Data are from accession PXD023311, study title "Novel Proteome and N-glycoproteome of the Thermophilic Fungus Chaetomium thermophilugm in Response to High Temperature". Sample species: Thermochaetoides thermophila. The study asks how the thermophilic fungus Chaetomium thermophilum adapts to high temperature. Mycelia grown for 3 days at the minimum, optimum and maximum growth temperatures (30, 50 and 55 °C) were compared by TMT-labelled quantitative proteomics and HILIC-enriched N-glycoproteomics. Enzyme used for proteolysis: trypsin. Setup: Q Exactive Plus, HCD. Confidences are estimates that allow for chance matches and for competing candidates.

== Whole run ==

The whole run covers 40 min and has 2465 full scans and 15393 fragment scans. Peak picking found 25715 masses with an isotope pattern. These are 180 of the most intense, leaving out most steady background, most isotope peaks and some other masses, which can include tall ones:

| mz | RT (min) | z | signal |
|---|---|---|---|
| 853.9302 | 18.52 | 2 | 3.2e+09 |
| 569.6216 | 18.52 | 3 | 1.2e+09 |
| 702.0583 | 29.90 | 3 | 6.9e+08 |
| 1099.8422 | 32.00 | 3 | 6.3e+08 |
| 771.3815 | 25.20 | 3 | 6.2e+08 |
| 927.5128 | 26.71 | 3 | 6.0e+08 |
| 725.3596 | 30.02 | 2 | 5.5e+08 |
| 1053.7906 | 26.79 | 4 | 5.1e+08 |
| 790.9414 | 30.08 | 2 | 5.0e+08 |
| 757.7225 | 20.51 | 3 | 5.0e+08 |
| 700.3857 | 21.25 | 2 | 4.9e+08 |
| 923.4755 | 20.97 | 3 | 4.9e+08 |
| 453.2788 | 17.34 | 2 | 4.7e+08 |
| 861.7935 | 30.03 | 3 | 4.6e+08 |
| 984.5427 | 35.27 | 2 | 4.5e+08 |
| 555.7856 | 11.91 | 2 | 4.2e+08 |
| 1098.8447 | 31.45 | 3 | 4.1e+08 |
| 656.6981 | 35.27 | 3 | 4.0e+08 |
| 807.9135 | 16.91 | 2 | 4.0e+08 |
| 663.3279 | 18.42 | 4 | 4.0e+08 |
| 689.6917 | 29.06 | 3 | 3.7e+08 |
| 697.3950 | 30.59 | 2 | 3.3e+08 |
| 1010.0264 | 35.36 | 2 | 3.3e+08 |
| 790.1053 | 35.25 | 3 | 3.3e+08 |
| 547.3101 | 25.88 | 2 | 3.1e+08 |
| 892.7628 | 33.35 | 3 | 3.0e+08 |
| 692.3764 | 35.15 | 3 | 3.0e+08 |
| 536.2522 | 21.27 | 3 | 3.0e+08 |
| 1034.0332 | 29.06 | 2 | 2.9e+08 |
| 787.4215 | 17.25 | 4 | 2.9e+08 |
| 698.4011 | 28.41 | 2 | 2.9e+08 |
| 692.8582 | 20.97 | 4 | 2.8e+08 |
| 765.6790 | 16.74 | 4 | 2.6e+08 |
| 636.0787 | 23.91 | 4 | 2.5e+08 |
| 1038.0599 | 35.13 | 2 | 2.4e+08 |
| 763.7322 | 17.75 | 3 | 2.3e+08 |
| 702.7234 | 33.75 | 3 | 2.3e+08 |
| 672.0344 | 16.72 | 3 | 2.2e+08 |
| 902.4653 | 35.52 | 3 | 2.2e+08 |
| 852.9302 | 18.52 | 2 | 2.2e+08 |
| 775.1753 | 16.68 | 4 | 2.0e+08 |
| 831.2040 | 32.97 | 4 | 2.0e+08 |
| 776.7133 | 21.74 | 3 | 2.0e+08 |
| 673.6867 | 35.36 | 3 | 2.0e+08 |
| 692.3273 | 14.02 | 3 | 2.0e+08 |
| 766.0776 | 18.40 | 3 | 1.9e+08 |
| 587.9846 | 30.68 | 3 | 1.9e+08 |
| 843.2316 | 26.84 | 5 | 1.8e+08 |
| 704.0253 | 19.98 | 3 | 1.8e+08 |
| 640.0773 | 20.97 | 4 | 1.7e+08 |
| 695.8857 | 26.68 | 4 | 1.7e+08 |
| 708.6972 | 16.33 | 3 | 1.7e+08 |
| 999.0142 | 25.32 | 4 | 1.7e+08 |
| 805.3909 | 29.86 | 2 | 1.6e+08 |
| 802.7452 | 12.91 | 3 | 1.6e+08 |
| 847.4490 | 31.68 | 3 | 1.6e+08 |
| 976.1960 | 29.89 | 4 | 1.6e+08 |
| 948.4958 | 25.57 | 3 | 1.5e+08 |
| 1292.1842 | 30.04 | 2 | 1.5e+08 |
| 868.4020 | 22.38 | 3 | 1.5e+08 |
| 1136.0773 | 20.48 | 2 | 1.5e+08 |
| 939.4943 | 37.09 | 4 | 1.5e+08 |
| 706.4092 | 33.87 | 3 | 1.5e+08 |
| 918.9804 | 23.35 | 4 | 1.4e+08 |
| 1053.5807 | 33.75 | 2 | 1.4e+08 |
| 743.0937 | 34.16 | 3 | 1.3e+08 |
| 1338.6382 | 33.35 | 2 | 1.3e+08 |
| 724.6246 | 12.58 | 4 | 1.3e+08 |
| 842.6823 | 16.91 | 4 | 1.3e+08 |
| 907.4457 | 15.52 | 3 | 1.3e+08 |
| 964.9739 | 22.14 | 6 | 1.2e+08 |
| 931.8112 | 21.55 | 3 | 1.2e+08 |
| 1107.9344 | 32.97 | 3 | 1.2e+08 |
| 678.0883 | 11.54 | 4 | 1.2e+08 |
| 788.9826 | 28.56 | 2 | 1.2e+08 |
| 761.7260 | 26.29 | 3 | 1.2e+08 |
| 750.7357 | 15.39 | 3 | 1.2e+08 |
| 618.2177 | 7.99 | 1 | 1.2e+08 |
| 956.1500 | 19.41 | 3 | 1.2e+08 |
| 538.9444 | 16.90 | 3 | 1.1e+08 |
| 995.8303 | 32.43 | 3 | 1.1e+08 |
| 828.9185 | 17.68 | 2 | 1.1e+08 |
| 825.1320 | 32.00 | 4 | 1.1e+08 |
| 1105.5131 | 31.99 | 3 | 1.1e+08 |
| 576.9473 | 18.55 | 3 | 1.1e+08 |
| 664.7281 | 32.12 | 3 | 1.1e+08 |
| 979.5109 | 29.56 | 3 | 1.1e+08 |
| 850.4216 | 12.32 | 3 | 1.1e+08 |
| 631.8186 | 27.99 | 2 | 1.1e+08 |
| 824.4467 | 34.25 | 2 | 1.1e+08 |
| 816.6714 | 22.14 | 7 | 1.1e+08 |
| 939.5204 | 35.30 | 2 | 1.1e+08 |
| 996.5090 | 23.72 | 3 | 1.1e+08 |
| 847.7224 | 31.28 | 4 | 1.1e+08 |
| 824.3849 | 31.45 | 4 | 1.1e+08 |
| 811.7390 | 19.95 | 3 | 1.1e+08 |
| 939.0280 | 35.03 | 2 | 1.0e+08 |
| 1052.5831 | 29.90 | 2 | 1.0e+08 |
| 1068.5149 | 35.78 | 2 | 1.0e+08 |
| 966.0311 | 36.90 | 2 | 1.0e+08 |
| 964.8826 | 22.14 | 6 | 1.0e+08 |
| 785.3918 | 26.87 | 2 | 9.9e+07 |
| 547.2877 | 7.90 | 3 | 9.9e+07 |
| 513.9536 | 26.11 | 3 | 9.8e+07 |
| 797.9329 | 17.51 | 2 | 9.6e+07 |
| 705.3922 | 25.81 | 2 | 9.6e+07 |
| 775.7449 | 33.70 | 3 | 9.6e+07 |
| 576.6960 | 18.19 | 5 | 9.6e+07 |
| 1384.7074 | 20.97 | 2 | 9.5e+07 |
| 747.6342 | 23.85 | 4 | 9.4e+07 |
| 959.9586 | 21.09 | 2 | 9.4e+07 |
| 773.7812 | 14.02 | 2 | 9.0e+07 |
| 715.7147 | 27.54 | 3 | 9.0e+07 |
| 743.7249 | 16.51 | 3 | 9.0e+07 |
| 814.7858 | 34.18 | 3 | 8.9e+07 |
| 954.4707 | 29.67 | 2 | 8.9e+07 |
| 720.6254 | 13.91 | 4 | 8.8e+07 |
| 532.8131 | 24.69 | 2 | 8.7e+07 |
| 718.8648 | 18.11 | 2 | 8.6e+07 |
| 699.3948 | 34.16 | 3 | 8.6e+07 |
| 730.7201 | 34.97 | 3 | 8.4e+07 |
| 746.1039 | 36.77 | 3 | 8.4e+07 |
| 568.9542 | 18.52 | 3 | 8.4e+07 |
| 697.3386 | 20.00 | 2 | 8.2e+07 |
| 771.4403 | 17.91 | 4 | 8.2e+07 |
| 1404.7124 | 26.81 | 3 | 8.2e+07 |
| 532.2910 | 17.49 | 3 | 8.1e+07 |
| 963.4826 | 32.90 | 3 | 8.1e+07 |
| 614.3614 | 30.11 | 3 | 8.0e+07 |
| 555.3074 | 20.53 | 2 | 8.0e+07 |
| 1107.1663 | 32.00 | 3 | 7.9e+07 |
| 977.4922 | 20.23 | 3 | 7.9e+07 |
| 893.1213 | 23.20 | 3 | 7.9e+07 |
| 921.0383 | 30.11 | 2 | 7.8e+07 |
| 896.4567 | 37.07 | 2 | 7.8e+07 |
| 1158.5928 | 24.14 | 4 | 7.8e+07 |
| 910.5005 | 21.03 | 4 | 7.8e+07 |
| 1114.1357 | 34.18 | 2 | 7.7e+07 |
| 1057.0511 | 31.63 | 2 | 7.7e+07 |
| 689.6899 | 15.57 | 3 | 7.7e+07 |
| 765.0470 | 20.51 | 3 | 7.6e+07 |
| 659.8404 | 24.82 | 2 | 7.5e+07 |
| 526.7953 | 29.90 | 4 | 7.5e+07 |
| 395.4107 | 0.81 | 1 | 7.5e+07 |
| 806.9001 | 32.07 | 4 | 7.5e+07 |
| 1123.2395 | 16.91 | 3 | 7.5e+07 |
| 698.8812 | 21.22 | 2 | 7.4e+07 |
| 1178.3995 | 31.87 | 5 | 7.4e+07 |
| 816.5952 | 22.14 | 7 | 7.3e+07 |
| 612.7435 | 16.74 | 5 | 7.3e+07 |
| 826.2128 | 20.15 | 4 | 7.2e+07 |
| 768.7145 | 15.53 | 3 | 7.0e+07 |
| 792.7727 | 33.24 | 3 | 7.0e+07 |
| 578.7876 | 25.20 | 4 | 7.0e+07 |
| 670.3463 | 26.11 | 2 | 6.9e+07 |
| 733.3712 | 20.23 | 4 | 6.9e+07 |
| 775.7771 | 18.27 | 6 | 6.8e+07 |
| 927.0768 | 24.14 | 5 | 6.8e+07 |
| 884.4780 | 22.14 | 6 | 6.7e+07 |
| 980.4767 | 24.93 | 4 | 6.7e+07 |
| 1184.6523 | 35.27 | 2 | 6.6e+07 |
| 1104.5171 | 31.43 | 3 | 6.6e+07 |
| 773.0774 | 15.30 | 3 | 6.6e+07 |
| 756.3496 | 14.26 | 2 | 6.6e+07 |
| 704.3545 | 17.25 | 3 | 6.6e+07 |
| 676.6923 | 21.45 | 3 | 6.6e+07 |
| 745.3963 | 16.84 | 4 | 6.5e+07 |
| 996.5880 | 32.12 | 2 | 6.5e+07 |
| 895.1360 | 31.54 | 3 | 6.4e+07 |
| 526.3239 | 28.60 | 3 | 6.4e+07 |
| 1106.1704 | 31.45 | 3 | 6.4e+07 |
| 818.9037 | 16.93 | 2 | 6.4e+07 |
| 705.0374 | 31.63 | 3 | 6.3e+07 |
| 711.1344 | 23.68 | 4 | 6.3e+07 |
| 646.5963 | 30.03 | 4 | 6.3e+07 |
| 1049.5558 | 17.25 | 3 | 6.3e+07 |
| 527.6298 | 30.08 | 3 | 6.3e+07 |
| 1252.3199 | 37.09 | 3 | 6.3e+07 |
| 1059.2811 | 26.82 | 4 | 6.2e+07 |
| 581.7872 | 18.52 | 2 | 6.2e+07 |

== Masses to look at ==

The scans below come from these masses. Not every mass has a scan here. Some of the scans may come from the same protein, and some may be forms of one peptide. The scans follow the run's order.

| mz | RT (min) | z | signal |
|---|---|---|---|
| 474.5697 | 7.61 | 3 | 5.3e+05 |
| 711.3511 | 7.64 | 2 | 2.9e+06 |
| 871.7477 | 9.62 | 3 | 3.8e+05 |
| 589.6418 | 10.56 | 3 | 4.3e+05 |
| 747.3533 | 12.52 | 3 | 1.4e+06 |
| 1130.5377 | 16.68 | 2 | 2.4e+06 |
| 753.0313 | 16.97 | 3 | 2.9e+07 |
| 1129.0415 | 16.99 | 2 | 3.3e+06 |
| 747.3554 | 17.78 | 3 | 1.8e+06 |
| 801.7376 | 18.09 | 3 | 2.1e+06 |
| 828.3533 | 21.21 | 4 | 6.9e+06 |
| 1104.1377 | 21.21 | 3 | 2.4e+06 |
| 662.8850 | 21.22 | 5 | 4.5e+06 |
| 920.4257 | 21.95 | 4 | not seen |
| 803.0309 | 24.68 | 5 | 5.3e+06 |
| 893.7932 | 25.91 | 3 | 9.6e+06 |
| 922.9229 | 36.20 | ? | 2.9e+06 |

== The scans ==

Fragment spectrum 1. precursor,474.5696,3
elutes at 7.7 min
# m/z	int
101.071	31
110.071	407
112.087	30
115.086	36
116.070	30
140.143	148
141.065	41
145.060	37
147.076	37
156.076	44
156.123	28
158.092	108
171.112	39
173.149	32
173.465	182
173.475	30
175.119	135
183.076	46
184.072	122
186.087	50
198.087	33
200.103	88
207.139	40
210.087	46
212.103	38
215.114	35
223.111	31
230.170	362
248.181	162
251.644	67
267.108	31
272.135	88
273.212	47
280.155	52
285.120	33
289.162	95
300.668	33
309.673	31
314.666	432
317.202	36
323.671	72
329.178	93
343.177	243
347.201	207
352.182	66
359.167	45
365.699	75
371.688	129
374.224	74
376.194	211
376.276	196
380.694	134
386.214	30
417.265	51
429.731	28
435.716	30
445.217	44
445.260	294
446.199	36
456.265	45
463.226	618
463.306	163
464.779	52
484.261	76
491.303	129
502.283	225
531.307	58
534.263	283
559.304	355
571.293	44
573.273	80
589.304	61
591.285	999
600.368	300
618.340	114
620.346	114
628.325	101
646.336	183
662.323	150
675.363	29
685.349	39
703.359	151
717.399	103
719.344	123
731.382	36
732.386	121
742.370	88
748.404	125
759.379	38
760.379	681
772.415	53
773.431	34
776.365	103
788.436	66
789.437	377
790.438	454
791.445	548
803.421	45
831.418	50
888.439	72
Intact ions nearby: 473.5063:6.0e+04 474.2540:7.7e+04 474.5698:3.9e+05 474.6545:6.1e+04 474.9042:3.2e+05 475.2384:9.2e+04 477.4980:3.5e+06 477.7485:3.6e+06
Call: [+229.1629]-SGAGGSGGAGASSGGR, probability 0.99
Peak annotations: 112.087 is imm(R-NH3); 145.060 is int(GS); 158.092 is y1-NH3; 175.119 is y1; 186.087 is int(GAG); 200.103 is int(AGA); 215.114 is y2-NH3; 223.111 is y5-H2O++; 230.170 is tag ion; 272.135 is y3-NH3; 289.162 is y3; 317.202 is b1; 359.167 is y4-NH3; 374.224 is b2; 376.194 is y4; 417.265 is a3; 445.217 is y5-H2O; 445.260 is b3; 446.199 is y5-NH3; 463.226 is y5; 502.283 is b4; 531.307 is a5; 534.263 is y6; 559.304 is b5; 573.273 is y7-H2O; 591.285 is y7; 618.340 is a6; 628.325 is b6-H2O; 646.336 is b6; 662.323 is y8; 675.363 is a7; 685.349 is b7-H2O; 703.359 is b7; 719.344 is y9; 732.386 is a8; 742.370 is b8-H2O; 760.379 is b8; 776.365 is y10; 803.421 is a9; 831.418 is b9; 888.439 is b10

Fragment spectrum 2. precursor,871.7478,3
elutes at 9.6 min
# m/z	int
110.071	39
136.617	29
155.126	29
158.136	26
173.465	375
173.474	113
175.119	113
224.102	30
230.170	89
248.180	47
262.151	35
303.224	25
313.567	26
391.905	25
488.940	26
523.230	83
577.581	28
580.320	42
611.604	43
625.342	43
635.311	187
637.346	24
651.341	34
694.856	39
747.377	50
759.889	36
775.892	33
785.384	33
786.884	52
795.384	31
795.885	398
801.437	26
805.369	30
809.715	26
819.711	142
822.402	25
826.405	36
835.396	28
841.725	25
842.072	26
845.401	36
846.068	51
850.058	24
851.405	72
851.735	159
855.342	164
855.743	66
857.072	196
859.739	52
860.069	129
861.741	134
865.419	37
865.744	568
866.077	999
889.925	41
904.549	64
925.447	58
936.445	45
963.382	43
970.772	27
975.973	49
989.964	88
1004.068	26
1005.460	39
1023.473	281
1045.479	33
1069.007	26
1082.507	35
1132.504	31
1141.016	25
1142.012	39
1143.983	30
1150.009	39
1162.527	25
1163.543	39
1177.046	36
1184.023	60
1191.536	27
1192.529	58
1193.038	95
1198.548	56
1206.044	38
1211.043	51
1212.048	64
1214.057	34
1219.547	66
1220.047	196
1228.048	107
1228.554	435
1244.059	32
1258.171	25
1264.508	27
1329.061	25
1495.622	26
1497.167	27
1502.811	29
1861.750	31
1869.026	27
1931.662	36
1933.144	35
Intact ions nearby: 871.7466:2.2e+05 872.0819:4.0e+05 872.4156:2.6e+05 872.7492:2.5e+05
Call: none found

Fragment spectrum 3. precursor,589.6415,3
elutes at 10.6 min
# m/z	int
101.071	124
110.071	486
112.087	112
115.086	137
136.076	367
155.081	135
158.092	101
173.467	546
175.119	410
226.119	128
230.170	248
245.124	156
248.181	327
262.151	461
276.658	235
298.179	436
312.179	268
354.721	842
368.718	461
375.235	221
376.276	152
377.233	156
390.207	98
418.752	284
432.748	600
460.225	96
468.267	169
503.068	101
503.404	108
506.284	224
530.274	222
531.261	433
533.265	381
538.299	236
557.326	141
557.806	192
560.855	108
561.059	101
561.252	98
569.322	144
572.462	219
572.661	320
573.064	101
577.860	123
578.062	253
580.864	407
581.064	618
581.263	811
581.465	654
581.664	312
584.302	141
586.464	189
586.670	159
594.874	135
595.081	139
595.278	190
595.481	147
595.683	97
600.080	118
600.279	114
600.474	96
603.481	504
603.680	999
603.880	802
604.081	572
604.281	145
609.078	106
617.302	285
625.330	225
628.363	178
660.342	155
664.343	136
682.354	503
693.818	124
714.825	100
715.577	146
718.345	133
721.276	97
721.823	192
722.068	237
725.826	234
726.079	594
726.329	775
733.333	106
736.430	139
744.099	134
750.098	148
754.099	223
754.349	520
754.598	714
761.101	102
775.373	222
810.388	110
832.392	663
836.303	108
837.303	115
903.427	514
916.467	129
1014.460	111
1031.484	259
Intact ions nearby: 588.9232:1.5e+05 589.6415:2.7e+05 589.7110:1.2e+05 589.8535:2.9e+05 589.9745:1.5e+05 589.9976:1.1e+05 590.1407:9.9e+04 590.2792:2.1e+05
Call: [+229.1629]-GAH[+57.0215]ALQAGGTSGSGPGR, probability 0.70 or none of these, probability 0.30
Peak annotations: 101.071 is imm(Q); 110.071 is imm(H); 112.087 is imm(R-NH3); 158.092 is y1-NH3; 175.119 is y1; 230.170 is tag ion; 276.658 is b3++; 312.179 is b4++; 368.718 is b5++; 432.748 is b6++; 468.267 is b7++; 530.274 is y6; 600.279 is y7-NH3; 617.302 is y7; 682.354 is b13-H2O++; 718.345 is y8; 736.430 is b5; 775.373 is y9; 832.392 is y10; 903.427 is y11; 1014.460 is y12-NH3; 1031.484 is y12

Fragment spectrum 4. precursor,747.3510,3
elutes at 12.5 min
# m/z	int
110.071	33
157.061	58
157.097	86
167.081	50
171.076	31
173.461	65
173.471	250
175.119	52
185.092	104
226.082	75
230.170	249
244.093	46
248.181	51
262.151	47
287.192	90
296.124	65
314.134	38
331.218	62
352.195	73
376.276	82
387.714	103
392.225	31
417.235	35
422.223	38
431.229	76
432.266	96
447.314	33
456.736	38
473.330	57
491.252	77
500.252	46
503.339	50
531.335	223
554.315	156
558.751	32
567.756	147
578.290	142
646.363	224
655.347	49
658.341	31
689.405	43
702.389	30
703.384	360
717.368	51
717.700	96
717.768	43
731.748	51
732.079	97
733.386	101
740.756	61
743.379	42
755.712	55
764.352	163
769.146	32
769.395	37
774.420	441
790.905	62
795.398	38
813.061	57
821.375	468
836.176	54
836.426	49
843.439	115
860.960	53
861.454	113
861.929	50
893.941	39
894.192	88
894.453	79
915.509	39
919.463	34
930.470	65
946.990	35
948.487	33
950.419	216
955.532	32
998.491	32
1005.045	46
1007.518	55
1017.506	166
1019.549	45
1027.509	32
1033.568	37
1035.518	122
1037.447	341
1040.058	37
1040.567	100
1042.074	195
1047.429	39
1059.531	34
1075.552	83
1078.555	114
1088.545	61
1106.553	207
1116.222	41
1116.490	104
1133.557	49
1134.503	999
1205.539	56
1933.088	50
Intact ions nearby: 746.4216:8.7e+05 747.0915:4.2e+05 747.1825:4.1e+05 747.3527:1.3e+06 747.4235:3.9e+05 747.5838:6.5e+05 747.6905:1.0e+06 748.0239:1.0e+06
Call: [+229.1629]-TTVN[+0.9840]GASSSAPSEGGESTQSR, probability 0.99
Peak annotations: 157.097 is int(PS-CO); 167.081 is int(PS-H2O); 175.119 is y1; 185.092 is int(PS); 230.170 is tag ion; 244.093 is int(N[+0.9840]GA); 262.151 is y2; 296.124 is int(PSE-H2O); 314.134 is int(PSE); 331.218 is b1; 432.266 is b2; 491.252 is y4; 503.339 is a3; 531.335 is b3; 558.751 is y11-H2O++; 567.756 is y11++; 578.290 is y5; 646.363 is b4; 703.384 is b5; 764.352 is y7; 774.420 is b6; 821.375 is y8; 843.439 is b7-H2O; 861.454 is b7; 930.470 is b8-H2O; 948.487 is b8; 950.419 is y9; 1007.518 is a9; 1017.506 is b9-H2O; 1035.518 is b9; 1037.447 is y10; 1078.555 is a10; 1088.545 is b10-H2O; 1106.553 is b10; 1116.490 is y11-H2O; 1134.503 is y11; 1205.539 is y12

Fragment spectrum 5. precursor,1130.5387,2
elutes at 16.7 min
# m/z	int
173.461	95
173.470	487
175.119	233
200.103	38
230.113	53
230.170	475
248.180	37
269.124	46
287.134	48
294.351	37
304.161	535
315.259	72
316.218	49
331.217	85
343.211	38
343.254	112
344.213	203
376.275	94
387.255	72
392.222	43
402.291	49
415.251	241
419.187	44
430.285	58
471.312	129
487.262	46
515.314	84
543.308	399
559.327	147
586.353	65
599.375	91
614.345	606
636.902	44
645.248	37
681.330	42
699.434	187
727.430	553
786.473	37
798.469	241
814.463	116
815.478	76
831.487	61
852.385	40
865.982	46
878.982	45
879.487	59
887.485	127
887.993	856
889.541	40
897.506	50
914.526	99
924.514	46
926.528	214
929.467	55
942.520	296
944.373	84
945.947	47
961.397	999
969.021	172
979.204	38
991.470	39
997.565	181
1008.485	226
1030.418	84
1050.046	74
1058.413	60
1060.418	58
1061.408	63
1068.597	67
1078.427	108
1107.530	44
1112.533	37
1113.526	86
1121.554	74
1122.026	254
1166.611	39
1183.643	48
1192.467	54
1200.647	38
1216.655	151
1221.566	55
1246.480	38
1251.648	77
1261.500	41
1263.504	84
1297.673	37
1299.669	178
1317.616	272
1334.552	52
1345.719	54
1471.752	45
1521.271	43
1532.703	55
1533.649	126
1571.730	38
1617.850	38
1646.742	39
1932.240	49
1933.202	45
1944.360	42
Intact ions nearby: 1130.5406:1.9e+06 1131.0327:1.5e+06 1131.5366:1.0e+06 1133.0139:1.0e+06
Call: [+229.1629]-NAQAIAQAANN[+0.9840]GNQNEDER isolated at M+2, probability 0.75 or [+229.1629]-NAQAIAQAAN[+0.9840]NGNQNEDER isolated at M+2, probability 0.10
Peak annotations, assuming the first: 175.119 is y1; 230.170 is tag ion; 287.134 is y2-NH3; 304.161 is y2; 316.218 is a1; 344.213 is b1; 387.255 is a2; 415.251 is b2; 419.187 is y3; 515.314 is a3; 543.308 is b3; 586.353 is a4; 614.345 is b4; 645.248 is y5-NH3; 699.434 is a5; 727.430 is b5; 798.469 is b6; 926.528 is b7; 944.373 is y8-NH3; 961.397 is y8; 997.565 is b8; 1058.413 is y9-H2O; 1068.597 is b9; 1261.500 is y11; 1297.673 is b11

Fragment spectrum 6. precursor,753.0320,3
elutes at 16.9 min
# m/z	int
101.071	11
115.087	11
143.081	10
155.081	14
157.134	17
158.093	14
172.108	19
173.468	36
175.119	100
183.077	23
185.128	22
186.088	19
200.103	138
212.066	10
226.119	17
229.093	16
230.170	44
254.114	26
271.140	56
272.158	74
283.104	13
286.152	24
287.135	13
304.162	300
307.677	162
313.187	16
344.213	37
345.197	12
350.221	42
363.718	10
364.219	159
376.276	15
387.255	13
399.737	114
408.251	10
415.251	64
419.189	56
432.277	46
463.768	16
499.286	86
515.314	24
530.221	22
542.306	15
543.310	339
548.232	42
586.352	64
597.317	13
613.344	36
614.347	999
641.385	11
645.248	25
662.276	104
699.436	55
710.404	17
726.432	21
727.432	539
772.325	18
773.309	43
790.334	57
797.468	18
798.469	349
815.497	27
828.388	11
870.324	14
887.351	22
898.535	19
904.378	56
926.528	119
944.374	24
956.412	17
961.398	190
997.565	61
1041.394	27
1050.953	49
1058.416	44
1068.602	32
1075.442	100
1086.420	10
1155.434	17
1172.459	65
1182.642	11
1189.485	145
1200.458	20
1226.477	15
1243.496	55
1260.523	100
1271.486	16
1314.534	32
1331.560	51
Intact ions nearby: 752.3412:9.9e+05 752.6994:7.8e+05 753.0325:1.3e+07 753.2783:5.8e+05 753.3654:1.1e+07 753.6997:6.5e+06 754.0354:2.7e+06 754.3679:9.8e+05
Call: [+229.1629]-NAQAIAQAANNGNQNEDER, probability 0.99
Peak annotations: 101.071 is imm(Q); 115.087 is int(AA-CO); 143.081 is int(AA); 157.134 is int(AI-CO); 158.093 is y1-NH3; 172.108 is int(AQ-CO); 175.119 is y1; 185.128 is int(AI); 186.088 is int(AN); 200.103 is int(AQ); 229.093 is int(NN); 230.170 is tag ion; 271.140 is int(AQA); 286.152 is y2-H2O; 287.135 is y2-NH3; 304.162 is y2; 313.187 is int(QAI); 344.213 is b1; 387.255 is a2; 415.251 is b2; 419.189 is y3; 515.314 is a3; 530.221 is y4-H2O; 543.310 is b3; 548.232 is y4; 586.352 is a4; 597.317 is b4-NH3; 614.347 is b4; 645.248 is y5-NH3; 662.276 is y5; 699.436 is a5; 710.404 is b5-NH3; 727.432 is b5; 772.325 is y6-H2O; 773.309 is y6-NH3; 790.334 is y6; 798.469 is b6; 887.351 is y7-NH3; 898.535 is a7; 904.378 is y7; 926.528 is b7; 944.374 is y8-NH3; 961.398 is y8; 997.565 is b8; 1058.416 is y9-NH3; 1068.602 is b9; 1075.442 is y9; 1172.459 is y10-NH3; 1182.642 is b10; 1189.485 is y10; 1243.496 is y11-NH3; 1260.523 is y11; 1314.534 is y12-NH3; 1331.560 is y12

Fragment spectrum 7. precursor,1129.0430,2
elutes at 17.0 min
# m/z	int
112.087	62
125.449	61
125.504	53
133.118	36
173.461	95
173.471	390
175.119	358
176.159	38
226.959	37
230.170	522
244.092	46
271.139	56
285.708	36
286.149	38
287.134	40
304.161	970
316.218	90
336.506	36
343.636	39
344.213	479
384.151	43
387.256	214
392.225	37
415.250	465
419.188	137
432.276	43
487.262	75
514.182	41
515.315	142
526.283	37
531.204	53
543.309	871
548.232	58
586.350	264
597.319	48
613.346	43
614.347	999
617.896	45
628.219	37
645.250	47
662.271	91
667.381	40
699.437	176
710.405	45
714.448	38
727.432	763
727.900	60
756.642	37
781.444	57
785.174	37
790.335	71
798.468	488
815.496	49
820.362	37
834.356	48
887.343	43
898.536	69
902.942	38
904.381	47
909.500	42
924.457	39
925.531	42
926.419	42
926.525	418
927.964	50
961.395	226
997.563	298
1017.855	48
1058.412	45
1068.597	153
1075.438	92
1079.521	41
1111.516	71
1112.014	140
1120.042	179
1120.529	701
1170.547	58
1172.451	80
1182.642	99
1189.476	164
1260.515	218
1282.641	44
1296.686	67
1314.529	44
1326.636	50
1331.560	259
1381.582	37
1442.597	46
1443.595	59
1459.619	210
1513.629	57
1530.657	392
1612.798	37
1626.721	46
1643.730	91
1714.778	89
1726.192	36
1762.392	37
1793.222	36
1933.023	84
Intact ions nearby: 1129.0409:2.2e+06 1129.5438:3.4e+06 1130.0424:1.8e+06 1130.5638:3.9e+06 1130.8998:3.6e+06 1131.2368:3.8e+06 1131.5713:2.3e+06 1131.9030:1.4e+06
Same neutral mass as scan 6, at another charge and at about the same time. The peaks in common include that scan's y5, y6, y7, y8, y9, y10, y11 and y12.
Call: [+229.1629]-NAQAIAQAANNGNQNEDER, probability 0.99
Peak annotations: 112.087 is imm(R-NH3); 175.119 is y1; 230.170 is tag ion; 244.092 is int(NE); 271.139 is int(AQA); 286.149 is y2-H2O; 287.134 is y2-NH3; 304.161 is y2; 316.218 is a1; 344.213 is b1; 387.256 is a2; 415.250 is b2; 419.188 is y3; 515.315 is a3; 526.283 is b3-NH3; 531.204 is y4-NH3; 543.309 is b3; 548.232 is y4; 586.350 is a4; 597.319 is b4-NH3; 614.347 is b4; 645.250 is y5-NH3; 662.271 is y5; 699.437 is a5; 710.405 is b5-NH3; 727.432 is b5; 781.444 is b6-NH3; 790.335 is y6; 798.468 is b6; 887.343 is y7-NH3; 898.536 is a7; 904.381 is y7; 909.500 is b7-NH3; 926.525 is b7; 961.395 is y8; 997.563 is b8; 1058.412 is y9-NH3; 1068.597 is b9; 1075.438 is y9; 1120.042 is precursor-H2O++; 1120.529 is precursor-NH3++; 1172.451 is y10-NH3; 1182.642 is b10; 1189.476 is y10; 1260.515 is y11; 1296.686 is b11; 1314.529 is y12-NH3; 1331.560 is y12; 1442.597 is y13-NH3; 1443.595 is y13-NH3 isotope; 1459.619 is y13; 1513.629 is y14-NH3; 1530.657 is y14; 1626.721 is y15-NH3; 1643.730 is y15; 1714.778 is y16

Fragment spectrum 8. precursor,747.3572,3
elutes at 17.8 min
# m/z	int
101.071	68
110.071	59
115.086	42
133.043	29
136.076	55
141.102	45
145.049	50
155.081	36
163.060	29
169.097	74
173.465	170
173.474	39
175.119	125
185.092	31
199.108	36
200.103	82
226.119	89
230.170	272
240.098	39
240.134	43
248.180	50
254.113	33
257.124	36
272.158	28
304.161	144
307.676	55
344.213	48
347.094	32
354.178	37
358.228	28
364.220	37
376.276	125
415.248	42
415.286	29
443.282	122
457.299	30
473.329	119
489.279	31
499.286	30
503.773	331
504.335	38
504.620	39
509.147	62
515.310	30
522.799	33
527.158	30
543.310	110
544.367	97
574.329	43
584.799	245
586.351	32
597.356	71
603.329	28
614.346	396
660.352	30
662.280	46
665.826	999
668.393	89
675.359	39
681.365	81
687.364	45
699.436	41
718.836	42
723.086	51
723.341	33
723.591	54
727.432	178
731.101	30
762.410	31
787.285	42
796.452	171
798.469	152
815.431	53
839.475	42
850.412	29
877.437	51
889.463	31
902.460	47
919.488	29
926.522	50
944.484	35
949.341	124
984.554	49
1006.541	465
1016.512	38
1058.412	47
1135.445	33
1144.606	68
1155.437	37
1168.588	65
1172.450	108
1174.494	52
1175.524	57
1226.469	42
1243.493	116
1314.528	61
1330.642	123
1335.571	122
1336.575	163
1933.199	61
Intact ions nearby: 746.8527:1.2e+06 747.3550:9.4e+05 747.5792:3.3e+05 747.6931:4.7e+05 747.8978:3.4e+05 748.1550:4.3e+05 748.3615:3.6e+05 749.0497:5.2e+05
Call: [+229.1629]-NAQAIAQAANNGN[-17.0265]QNEDER, probability 0.25 or [+229.1629]-NAQAIAQAANN[-17.0265]GNQNEDER, probability 0.25 or [+229.1629]-NAQAIAQAAN[-17.0265]NGNQNEDER, probability 0.15 or [+229.1629]-NAQAIAQAANNGNQ[-17.0265]NEDER, probability 0.10 or none of these, probability 0.25
The doubt is over which residue is modified.
Peak annotations, assuming the first: 101.071 is imm(Q); 175.119 is y1; 230.170 is tag ion; 257.124 is int(AAN); 304.161 is y2; 344.213 is b1; 415.248 is b2; 515.310 is a3; 543.310 is b3; 586.351 is a4; 614.346 is b4; 662.280 is y5; 699.436 is a5; 727.432 is b5; 798.469 is b6; 926.522 is b7; 1058.412 is y9; 1155.437 is y10-NH3; 1172.450 is y10; 1226.469 is y11-NH3; 1243.493 is y11; 1314.528 is y12

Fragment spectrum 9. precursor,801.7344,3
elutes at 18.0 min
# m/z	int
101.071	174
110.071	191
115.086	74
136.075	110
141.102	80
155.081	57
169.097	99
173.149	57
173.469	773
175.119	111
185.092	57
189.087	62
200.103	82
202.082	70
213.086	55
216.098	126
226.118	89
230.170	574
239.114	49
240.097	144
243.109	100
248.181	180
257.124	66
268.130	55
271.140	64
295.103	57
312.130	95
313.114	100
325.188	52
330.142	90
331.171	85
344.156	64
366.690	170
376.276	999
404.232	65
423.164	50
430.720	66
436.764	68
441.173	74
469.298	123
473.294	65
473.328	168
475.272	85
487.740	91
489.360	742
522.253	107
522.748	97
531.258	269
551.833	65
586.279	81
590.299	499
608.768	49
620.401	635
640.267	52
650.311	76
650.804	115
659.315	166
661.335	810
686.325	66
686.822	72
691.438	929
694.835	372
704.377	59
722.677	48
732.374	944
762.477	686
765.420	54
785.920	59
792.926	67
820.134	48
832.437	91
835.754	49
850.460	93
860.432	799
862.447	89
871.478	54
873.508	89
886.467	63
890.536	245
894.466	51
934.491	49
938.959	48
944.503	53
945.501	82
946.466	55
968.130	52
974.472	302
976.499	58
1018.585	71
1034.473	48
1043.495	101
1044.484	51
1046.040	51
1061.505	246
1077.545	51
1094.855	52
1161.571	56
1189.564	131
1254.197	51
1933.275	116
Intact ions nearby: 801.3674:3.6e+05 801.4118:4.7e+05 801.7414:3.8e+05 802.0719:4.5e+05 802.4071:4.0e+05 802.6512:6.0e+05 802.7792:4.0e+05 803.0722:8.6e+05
Call: [+229.1629]-EPHEHSDQIPHDEMLK[+229.1629] isolated at M+3, probability 0.30 or [+229.1629]-EPHEHSDQ[+0.9840]IPHDEMLK[+229.1629] isolated at M+2, probability 0.10 or none of these, probability 0.60
Either deamidation, or the instrument picked a heavier isotope.
Peak annotations, assuming the first: 101.071 is imm(Q); 110.071 is imm(H); 230.170 is tag ion; 376.276 is y1; 489.360 is y2; 586.279 is b8-H2O++; 620.401 is y3; 946.466 is b6; 1061.505 is b7; 1189.564 is b8

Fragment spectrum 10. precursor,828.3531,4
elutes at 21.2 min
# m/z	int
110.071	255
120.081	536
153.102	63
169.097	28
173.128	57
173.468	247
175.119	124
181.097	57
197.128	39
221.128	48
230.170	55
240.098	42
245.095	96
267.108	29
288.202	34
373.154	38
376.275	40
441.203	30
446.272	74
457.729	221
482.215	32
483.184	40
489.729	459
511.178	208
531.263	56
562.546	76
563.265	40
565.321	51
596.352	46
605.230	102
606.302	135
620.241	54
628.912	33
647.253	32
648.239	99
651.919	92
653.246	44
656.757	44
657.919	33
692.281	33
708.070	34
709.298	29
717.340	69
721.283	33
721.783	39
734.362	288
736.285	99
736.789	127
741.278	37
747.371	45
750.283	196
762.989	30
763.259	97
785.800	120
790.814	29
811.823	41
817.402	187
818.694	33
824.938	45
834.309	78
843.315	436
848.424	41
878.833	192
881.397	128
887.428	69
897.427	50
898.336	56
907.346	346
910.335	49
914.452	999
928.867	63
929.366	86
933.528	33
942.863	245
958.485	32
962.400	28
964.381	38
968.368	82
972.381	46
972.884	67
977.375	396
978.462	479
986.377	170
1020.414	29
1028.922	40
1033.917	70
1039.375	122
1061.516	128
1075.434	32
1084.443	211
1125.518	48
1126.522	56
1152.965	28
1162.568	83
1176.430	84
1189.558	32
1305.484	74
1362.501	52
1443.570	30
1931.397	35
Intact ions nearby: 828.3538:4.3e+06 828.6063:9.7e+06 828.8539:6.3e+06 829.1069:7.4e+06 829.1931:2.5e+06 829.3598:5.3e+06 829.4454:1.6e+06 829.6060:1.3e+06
Call: [+42.0106]-SDEHHDFEHEGHADAGASLTFPM[+15.9949]QC[+57.0215]SALR, probability 0.99
Peak annotations: 110.071 is imm(H); 120.081 is imm(F); 175.119 is y1; 245.095 is int(PM[+15.9949]); 267.108 is int(EH); 288.202 is y2; 373.154 is int(PM[+15.9949]Q); 441.203 is y7++; 446.272 is y4; 457.729 is y8-CH4SO++; 483.184 is a4; 489.729 is y8++; 511.178 is b4; 531.263 is y9-CH4SO++; 562.546 is b14+++; 563.265 is y9++; 605.230 is b16+++; 606.302 is y5; 620.241 is a5; 628.912 is b17+++; 648.239 is b5; 653.246 is b10++; 657.919 is b18+++; 717.340 is y6-NH3; 734.362 is y6; 741.278 is b12-H2O++; 750.283 is b12++; 763.259 is b6; 785.800 is b13++; 817.402 is y7-CH4SO; 834.309 is b14-H2O++; 843.315 is b14++; 878.833 is b15++; 881.397 is y7; 897.427 is y17-H2O++; 898.336 is b16-H2O++; 907.346 is b16++; 910.335 is b7; 914.452 is y8-CH4SO; 942.863 is b17++; 977.375 is b18-H2O++; 986.377 is b18++; 1033.917 is b19-H2O++; 1039.375 is b8; 1061.516 is y9-CH4SO; 1084.443 is b20-H2O++; 1125.518 is y9; 1126.522 is y9 isotope; 1162.568 is y10-CH4SO; 1176.430 is b9; 1305.484 is b10; 1362.501 is b11

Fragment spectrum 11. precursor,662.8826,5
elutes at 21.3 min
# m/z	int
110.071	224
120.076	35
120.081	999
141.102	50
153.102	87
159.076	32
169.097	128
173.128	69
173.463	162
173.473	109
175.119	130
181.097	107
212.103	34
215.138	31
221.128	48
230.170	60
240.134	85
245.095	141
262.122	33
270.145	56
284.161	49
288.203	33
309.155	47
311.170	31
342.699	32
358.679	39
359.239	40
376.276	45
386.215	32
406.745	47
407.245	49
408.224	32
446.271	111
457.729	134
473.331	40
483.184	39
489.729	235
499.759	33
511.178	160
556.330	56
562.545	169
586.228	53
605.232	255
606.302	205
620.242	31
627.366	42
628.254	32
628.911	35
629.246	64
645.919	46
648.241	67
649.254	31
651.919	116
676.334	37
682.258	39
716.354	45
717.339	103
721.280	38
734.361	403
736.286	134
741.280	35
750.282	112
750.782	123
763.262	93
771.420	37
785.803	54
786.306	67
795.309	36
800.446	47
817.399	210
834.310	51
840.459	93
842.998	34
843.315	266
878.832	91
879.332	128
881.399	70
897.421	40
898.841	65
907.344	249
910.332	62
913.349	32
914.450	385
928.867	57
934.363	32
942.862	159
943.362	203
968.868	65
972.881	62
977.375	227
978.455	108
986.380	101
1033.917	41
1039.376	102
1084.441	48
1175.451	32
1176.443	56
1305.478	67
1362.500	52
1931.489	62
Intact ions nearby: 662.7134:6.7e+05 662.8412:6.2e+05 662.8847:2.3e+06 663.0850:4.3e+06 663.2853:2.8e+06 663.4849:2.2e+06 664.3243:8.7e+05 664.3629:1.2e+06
Same neutral mass as scan 10, at another charge and at about the same time. The peaks in common include scan 10's b18++, y1, y2, y4, y5, y6, y7 and y8++.
Call: [+42.0106]-SDEHHDFEHEGHADAGASLTFPM[+15.9949]QC[+57.0215]SALR, probability 0.99
Peak annotations: 110.071 is imm(H); 120.081 is imm(F); 159.076 is int(AS); 175.119 is y1; 215.138 is int(LT); 245.095 is int(PM[+15.9949]); 288.203 is y2; 358.679 is y6-H2O++; 359.239 is y3; 446.271 is y4; 457.729 is y8-CH4SO++; 483.184 is a4; 489.729 is y8++; 511.178 is b4; 562.545 is b14+++; 586.228 is b15+++; 605.232 is b16+++; 606.302 is y5; 620.242 is a5; 628.911 is b17+++; 629.246 is b17+++ isotope; 648.241 is b5; 716.354 is y6-H2O; 717.339 is y6-NH3; 734.361 is y6; 741.280 is b12-H2O++; 750.282 is b12++; 750.782 is b12++ isotope; 763.262 is b6; 785.803 is b13++; 786.306 is b13++ isotope; 817.399 is y7-CH4SO; 834.310 is b14-H2O++; 843.315 is b14++; 878.832 is b15++; 879.332 is b15++ isotope; 881.399 is y7; 897.421 is y17-H2O++; 907.344 is b16++; 910.332 is b7; 914.450 is y8-CH4SO; 942.862 is b17++; 943.362 is b17++ isotope; 977.375 is b18-H2O++; 978.455 is y8; 986.380 is b18++; 1033.917 is b19-H2O++; 1039.376 is b8; 1084.441 is b20-H2O++; 1176.443 is b9; 1305.478 is b10; 1362.500 is b11

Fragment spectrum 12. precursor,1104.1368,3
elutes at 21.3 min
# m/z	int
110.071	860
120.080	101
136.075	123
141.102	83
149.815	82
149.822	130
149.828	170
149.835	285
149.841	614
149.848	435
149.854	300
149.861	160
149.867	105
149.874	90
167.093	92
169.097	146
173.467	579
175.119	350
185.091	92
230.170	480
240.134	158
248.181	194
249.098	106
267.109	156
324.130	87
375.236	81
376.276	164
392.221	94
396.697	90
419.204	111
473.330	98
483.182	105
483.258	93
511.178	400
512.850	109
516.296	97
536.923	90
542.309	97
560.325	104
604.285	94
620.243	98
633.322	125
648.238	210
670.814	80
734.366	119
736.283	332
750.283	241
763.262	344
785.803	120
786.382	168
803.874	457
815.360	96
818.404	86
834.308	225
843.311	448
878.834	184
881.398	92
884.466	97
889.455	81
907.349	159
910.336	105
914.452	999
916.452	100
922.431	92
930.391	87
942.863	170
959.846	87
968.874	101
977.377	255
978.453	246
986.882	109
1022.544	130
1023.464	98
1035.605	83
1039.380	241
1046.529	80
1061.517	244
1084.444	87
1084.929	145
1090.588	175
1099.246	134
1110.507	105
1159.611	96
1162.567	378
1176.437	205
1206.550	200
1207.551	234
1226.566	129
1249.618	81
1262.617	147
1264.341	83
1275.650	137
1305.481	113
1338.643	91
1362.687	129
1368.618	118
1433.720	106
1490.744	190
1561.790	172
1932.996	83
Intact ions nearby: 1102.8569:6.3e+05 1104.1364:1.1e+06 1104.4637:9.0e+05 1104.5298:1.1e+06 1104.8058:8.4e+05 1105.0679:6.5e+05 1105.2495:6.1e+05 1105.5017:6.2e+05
The same neutral mass as scan 10, at another charge and at about the same time. Recurring here: scan 10's b13++, b14++, b15++, b16++, b17++, y1, y6 and y7.
Call: [+42.0106]-SDEHHDFEHEGHADAGASLTFPM[+15.9949]QC[+57.0215]SALR, probability 0.99
Peak annotations: 110.071 is imm(H); 120.080 is imm(F); 175.119 is y1; 324.130 is int(HEG); 483.182 is a4; 511.178 is b4; 620.243 is a5; 648.238 is b5; 734.366 is y6; 750.283 is b12++; 763.262 is b6; 785.803 is b13++; 834.308 is b14-H2O++; 843.311 is b14++; 878.834 is b15++; 881.398 is y7; 907.349 is b16++; 910.336 is b7; 914.452 is y8-CH4SO; 942.863 is b17++; 977.377 is b18-H2O++; 978.453 is y8; 1039.380 is b8; 1061.517 is y9-CH4SO; 1084.444 is b20-H2O++; 1162.567 is y10-CH4SO; 1176.437 is b9; 1226.566 is y10; 1275.650 is y11-CH4SO; 1305.481 is b10; 1362.687 is y12-CH4SO; 1433.720 is y13-CH4SO; 1490.744 is y14-CH4SO; 1561.790 is y15-CH4SO

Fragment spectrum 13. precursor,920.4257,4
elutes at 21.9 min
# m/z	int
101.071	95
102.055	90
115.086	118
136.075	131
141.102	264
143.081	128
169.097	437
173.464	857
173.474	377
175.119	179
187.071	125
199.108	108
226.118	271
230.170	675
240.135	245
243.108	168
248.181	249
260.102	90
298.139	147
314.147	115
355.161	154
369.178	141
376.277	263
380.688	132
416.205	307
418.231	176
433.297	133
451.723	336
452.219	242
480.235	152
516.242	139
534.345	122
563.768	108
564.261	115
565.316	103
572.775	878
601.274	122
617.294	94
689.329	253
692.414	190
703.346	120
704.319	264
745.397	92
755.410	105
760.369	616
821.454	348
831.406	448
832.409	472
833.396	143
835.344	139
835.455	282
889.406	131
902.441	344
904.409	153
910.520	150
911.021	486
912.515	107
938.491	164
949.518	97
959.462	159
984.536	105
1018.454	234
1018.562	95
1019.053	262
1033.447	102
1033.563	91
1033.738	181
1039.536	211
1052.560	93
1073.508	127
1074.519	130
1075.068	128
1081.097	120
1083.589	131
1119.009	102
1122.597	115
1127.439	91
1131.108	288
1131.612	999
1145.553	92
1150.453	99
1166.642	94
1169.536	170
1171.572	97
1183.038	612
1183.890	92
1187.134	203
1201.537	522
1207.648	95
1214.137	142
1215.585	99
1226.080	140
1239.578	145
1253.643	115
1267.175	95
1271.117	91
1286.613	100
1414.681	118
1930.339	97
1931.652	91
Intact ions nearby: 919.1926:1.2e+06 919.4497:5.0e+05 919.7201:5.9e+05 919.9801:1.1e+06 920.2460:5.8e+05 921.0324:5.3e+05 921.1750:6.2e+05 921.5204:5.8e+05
Call: [+229.1629]-SAEGEEGEGEEAESK[+229.1629]EEEIPAEAESTPEDR, probability 0.80 or [+229.1629]-SAEGEGEEGEEAESK[+229.1629]EEEIPAEAESTPEDR, probability 0.10
The order of two neighbouring residues is in doubt.
Peak annotations, assuming the first: 102.055 is imm(E); 175.119 is y1; 230.170 is tag ion; 516.242 is y4; 601.274 is y11++; 617.294 is y5; 703.346 is b5; 704.319 is y6; 889.406 is b7; 904.409 is y8; 1018.454 is b8; 1033.447 is y9; 1073.508 is y17++; 1183.038 is b18++; 1201.537 is y11; 1239.578 is b19++; 1414.681 is b23-H2O++

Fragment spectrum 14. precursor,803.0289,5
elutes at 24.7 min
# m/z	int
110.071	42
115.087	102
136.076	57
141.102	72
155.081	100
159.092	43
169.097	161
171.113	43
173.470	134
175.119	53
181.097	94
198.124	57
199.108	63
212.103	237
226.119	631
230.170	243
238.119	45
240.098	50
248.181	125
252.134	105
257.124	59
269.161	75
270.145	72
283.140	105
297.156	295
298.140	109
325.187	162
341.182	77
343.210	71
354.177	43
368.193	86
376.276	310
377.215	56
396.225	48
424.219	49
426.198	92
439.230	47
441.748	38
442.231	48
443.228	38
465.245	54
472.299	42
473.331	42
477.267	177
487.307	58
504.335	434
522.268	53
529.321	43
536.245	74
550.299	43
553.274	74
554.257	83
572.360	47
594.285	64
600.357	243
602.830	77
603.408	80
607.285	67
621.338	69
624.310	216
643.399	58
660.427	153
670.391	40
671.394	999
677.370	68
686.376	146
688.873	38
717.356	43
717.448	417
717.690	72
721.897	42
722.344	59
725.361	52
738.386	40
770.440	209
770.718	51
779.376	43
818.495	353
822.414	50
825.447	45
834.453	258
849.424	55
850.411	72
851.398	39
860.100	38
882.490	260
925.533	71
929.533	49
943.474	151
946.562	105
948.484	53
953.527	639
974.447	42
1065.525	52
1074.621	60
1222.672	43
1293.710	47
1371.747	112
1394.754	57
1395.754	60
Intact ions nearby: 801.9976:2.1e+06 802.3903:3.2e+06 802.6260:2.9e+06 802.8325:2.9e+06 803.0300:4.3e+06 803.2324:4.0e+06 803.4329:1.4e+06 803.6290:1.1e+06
Call: [+229.1629]-IEGAAPNAPTAATPQAAAN[+0.9840]APQVPGAAPAEQQTGGVQK[+229.1629] isolated at M+1, probability 0.70 or [+229.1629]-IEGAAPNAPTAATPQ[+0.9840]AAANAPQVPGAAPAEQQTGGVQK[+229.1629] isolated at M+1, probability 0.15 or none of these, probability 0.15
Peak annotations, assuming the first: 141.102 is int(AP-CO); 155.081 is int(PG); 169.097 is int(AP); 171.113 is int(PT-CO); 181.097 is int(PT-H2O); 198.124 is int(PQ-CO); 199.108 is int(PT); 212.103 is int(PN); 226.119 is int(PQ); 230.170 is tag ion; 252.134 is int(APT-H2O); 257.124 is int(QQ); 270.145 is int(APT); 283.140 is int(APN); 297.156 is int(PQA); 298.140 is int(PAE); 325.187 is int(PQV); 341.182 is int(APTA); 354.177 is int(AAPN); 368.193 is int(PQAA); 376.276 is y1; 396.225 is int(APQV); 426.198 is int(PAEQ); 439.230 is int(PQAAA); 442.231 is int(PTAAT); 465.245 is int(PGAAPA); 472.299 is b2; 487.307 is y2-NH3; 504.335 is y2; 529.321 is b3; 550.299 is int(PQVPGA); 554.257 is int(PAEQQ); 572.360 is a4; 600.357 is b4; 603.408 is y3; 643.399 is y4-NH3; 660.427 is y4; 671.394 is b5; 677.370 is y11-H2O++; 686.376 is y11++; 717.448 is y5; 721.897 is y12++; 818.495 is y6; 825.447 is y15-H2O++; 834.453 is y15++; 882.490 is b7; 925.533 is a8; 929.533 is y7-NH3; 946.562 is y7; 953.527 is b8; 1074.621 is y8; 1222.672 is b11; 1293.710 is b12; 1371.747 is y11; 1394.754 is b13; 1395.754 is b13 isotope

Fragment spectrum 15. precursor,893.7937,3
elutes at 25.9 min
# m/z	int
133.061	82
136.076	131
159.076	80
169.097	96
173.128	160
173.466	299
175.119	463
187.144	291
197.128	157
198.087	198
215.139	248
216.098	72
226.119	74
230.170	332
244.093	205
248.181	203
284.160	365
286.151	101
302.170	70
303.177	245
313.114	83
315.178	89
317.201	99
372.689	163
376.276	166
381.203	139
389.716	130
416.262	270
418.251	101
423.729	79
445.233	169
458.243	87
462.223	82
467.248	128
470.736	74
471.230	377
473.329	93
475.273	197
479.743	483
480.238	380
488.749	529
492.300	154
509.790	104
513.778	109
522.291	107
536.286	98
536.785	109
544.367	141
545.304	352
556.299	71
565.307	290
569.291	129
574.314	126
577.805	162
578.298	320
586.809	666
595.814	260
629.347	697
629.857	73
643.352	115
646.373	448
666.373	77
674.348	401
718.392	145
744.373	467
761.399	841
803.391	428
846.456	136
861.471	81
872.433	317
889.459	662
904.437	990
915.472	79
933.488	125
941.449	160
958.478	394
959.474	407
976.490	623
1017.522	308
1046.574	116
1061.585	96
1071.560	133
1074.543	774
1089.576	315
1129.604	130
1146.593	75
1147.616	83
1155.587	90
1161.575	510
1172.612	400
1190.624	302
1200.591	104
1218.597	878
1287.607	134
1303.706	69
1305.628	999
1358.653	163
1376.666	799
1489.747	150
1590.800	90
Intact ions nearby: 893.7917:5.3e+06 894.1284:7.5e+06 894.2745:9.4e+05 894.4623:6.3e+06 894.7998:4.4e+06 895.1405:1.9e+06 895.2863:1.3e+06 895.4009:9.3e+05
Call: [+229.1629]-AFPEATSLTRAGFQFAFDTVDR isolated at M+3, probability 0.50 or none of these, probability 0.50
Peak annotations: 175.119 is y1; 230.170 is tag ion; 643.352 is b10-H2O++; 846.456 is b6; 872.433 is y15++; 915.472 is b7-H2O; 933.488 is b7; 1046.574 is b8; 1129.604 is b9-H2O; 1147.616 is b9; 1303.706 is b10

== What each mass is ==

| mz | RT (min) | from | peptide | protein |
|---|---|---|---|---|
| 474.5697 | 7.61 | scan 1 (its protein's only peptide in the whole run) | [+229.1629]-SGAGGSGGAGASSGGR | Eukaryotic translation initiation factor 3 subunit F (G0SDJ3) (rests on one peptide) |
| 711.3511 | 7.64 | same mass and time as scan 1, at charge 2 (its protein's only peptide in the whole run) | [+229.1629]-SGAGGSGGAGASSGGR | Eukaryotic translation initiation factor 3 subunit F (G0SDJ3) (rests on one peptide) |
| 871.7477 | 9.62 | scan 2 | no label | - |
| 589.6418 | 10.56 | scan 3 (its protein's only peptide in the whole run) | [+229.1629]-GAH[+57.0215]ALQAGGTSGSGPGR (uncertain) | GTP-binding protein (G0S038), if the peptide is right (rests on one peptide) |
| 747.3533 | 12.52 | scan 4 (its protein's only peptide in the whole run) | [+229.1629]-TTVN[+0.9840]GASSSAPSEGGESTQSR | NUP152 (rests on one peptide) |
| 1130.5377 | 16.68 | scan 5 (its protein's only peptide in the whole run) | [+229.1629]-NAQAIAQAANN[+0.9840]GNQNEDER isolated at M+2 (uncertain) | non-specific serine/threonine protein kinase (G0RZX2) (rests on one peptide) |
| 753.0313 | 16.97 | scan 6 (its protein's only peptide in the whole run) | [+229.1629]-NAQAIAQAANNGNQNEDER | non-specific serine/threonine protein kinase (G0RZX2) (rests on one peptide) |
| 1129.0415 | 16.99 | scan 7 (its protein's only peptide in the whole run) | [+229.1629]-NAQAIAQAANNGNQNEDER | non-specific serine/threonine protein kinase (G0RZX2) (rests on one peptide) |
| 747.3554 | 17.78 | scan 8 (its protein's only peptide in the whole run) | [+229.1629]-NAQAIAQAANNGN[-17.0265]QNEDER (only a guess) | non-specific serine/threonine protein kinase (G0RZX2), if the peptide is right (rests on one peptide) |
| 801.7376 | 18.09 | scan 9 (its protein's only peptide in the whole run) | [+229.1629]-EPHEHSDQIPHDEMLK[+229.1629] isolated at M+3 (only a guess) | VPS13, if the peptide is right (rests on one peptide) |
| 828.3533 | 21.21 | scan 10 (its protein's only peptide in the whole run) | [+42.0106]-SDEHHDFEHEGHADAGASLTFPM[+15.9949]QC[+57.0215]SALR | Eukaryotic translation initiation factor 5A (G0S8G5) (rests on one peptide) |
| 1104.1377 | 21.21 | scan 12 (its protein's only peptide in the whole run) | [+42.0106]-SDEHHDFEHEGHADAGASLTFPM[+15.9949]QC[+57.0215]SALR | Eukaryotic translation initiation factor 5A (G0S8G5) (rests on one peptide) |
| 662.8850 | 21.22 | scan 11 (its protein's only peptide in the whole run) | [+42.0106]-SDEHHDFEHEGHADAGASLTFPM[+15.9949]QC[+57.0215]SALR | Eukaryotic translation initiation factor 5A (G0S8G5) (rests on one peptide) |
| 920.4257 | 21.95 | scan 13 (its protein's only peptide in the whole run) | [+229.1629]-SAEGEEGEGEEAESK[+229.1629]EEEIPAEAESTPEDR (uncertain) | Small ribosomal subunit protein uS4m (G0S573), if the peptide is right (rests on one peptide) |
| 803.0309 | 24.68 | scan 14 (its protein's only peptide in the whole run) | [+229.1629]-IEGAAPNAPTAATPQAAAN[+0.9840]APQVPGAAPAEQQTGGVQK[+229.1629] isolated at M+1 (uncertain) | Non-specific serine/threonine protein kinase (G0S842) (rests on one peptide) |
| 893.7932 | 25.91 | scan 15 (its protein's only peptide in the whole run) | [+229.1629]-AFPEATSLTRAGFQFAFDTVDR isolated at M+3 (only a guess) | O-methyltransferase C-terminal domain-containing protein (G0S1L6), if the peptide is right (rests on one peptide) |
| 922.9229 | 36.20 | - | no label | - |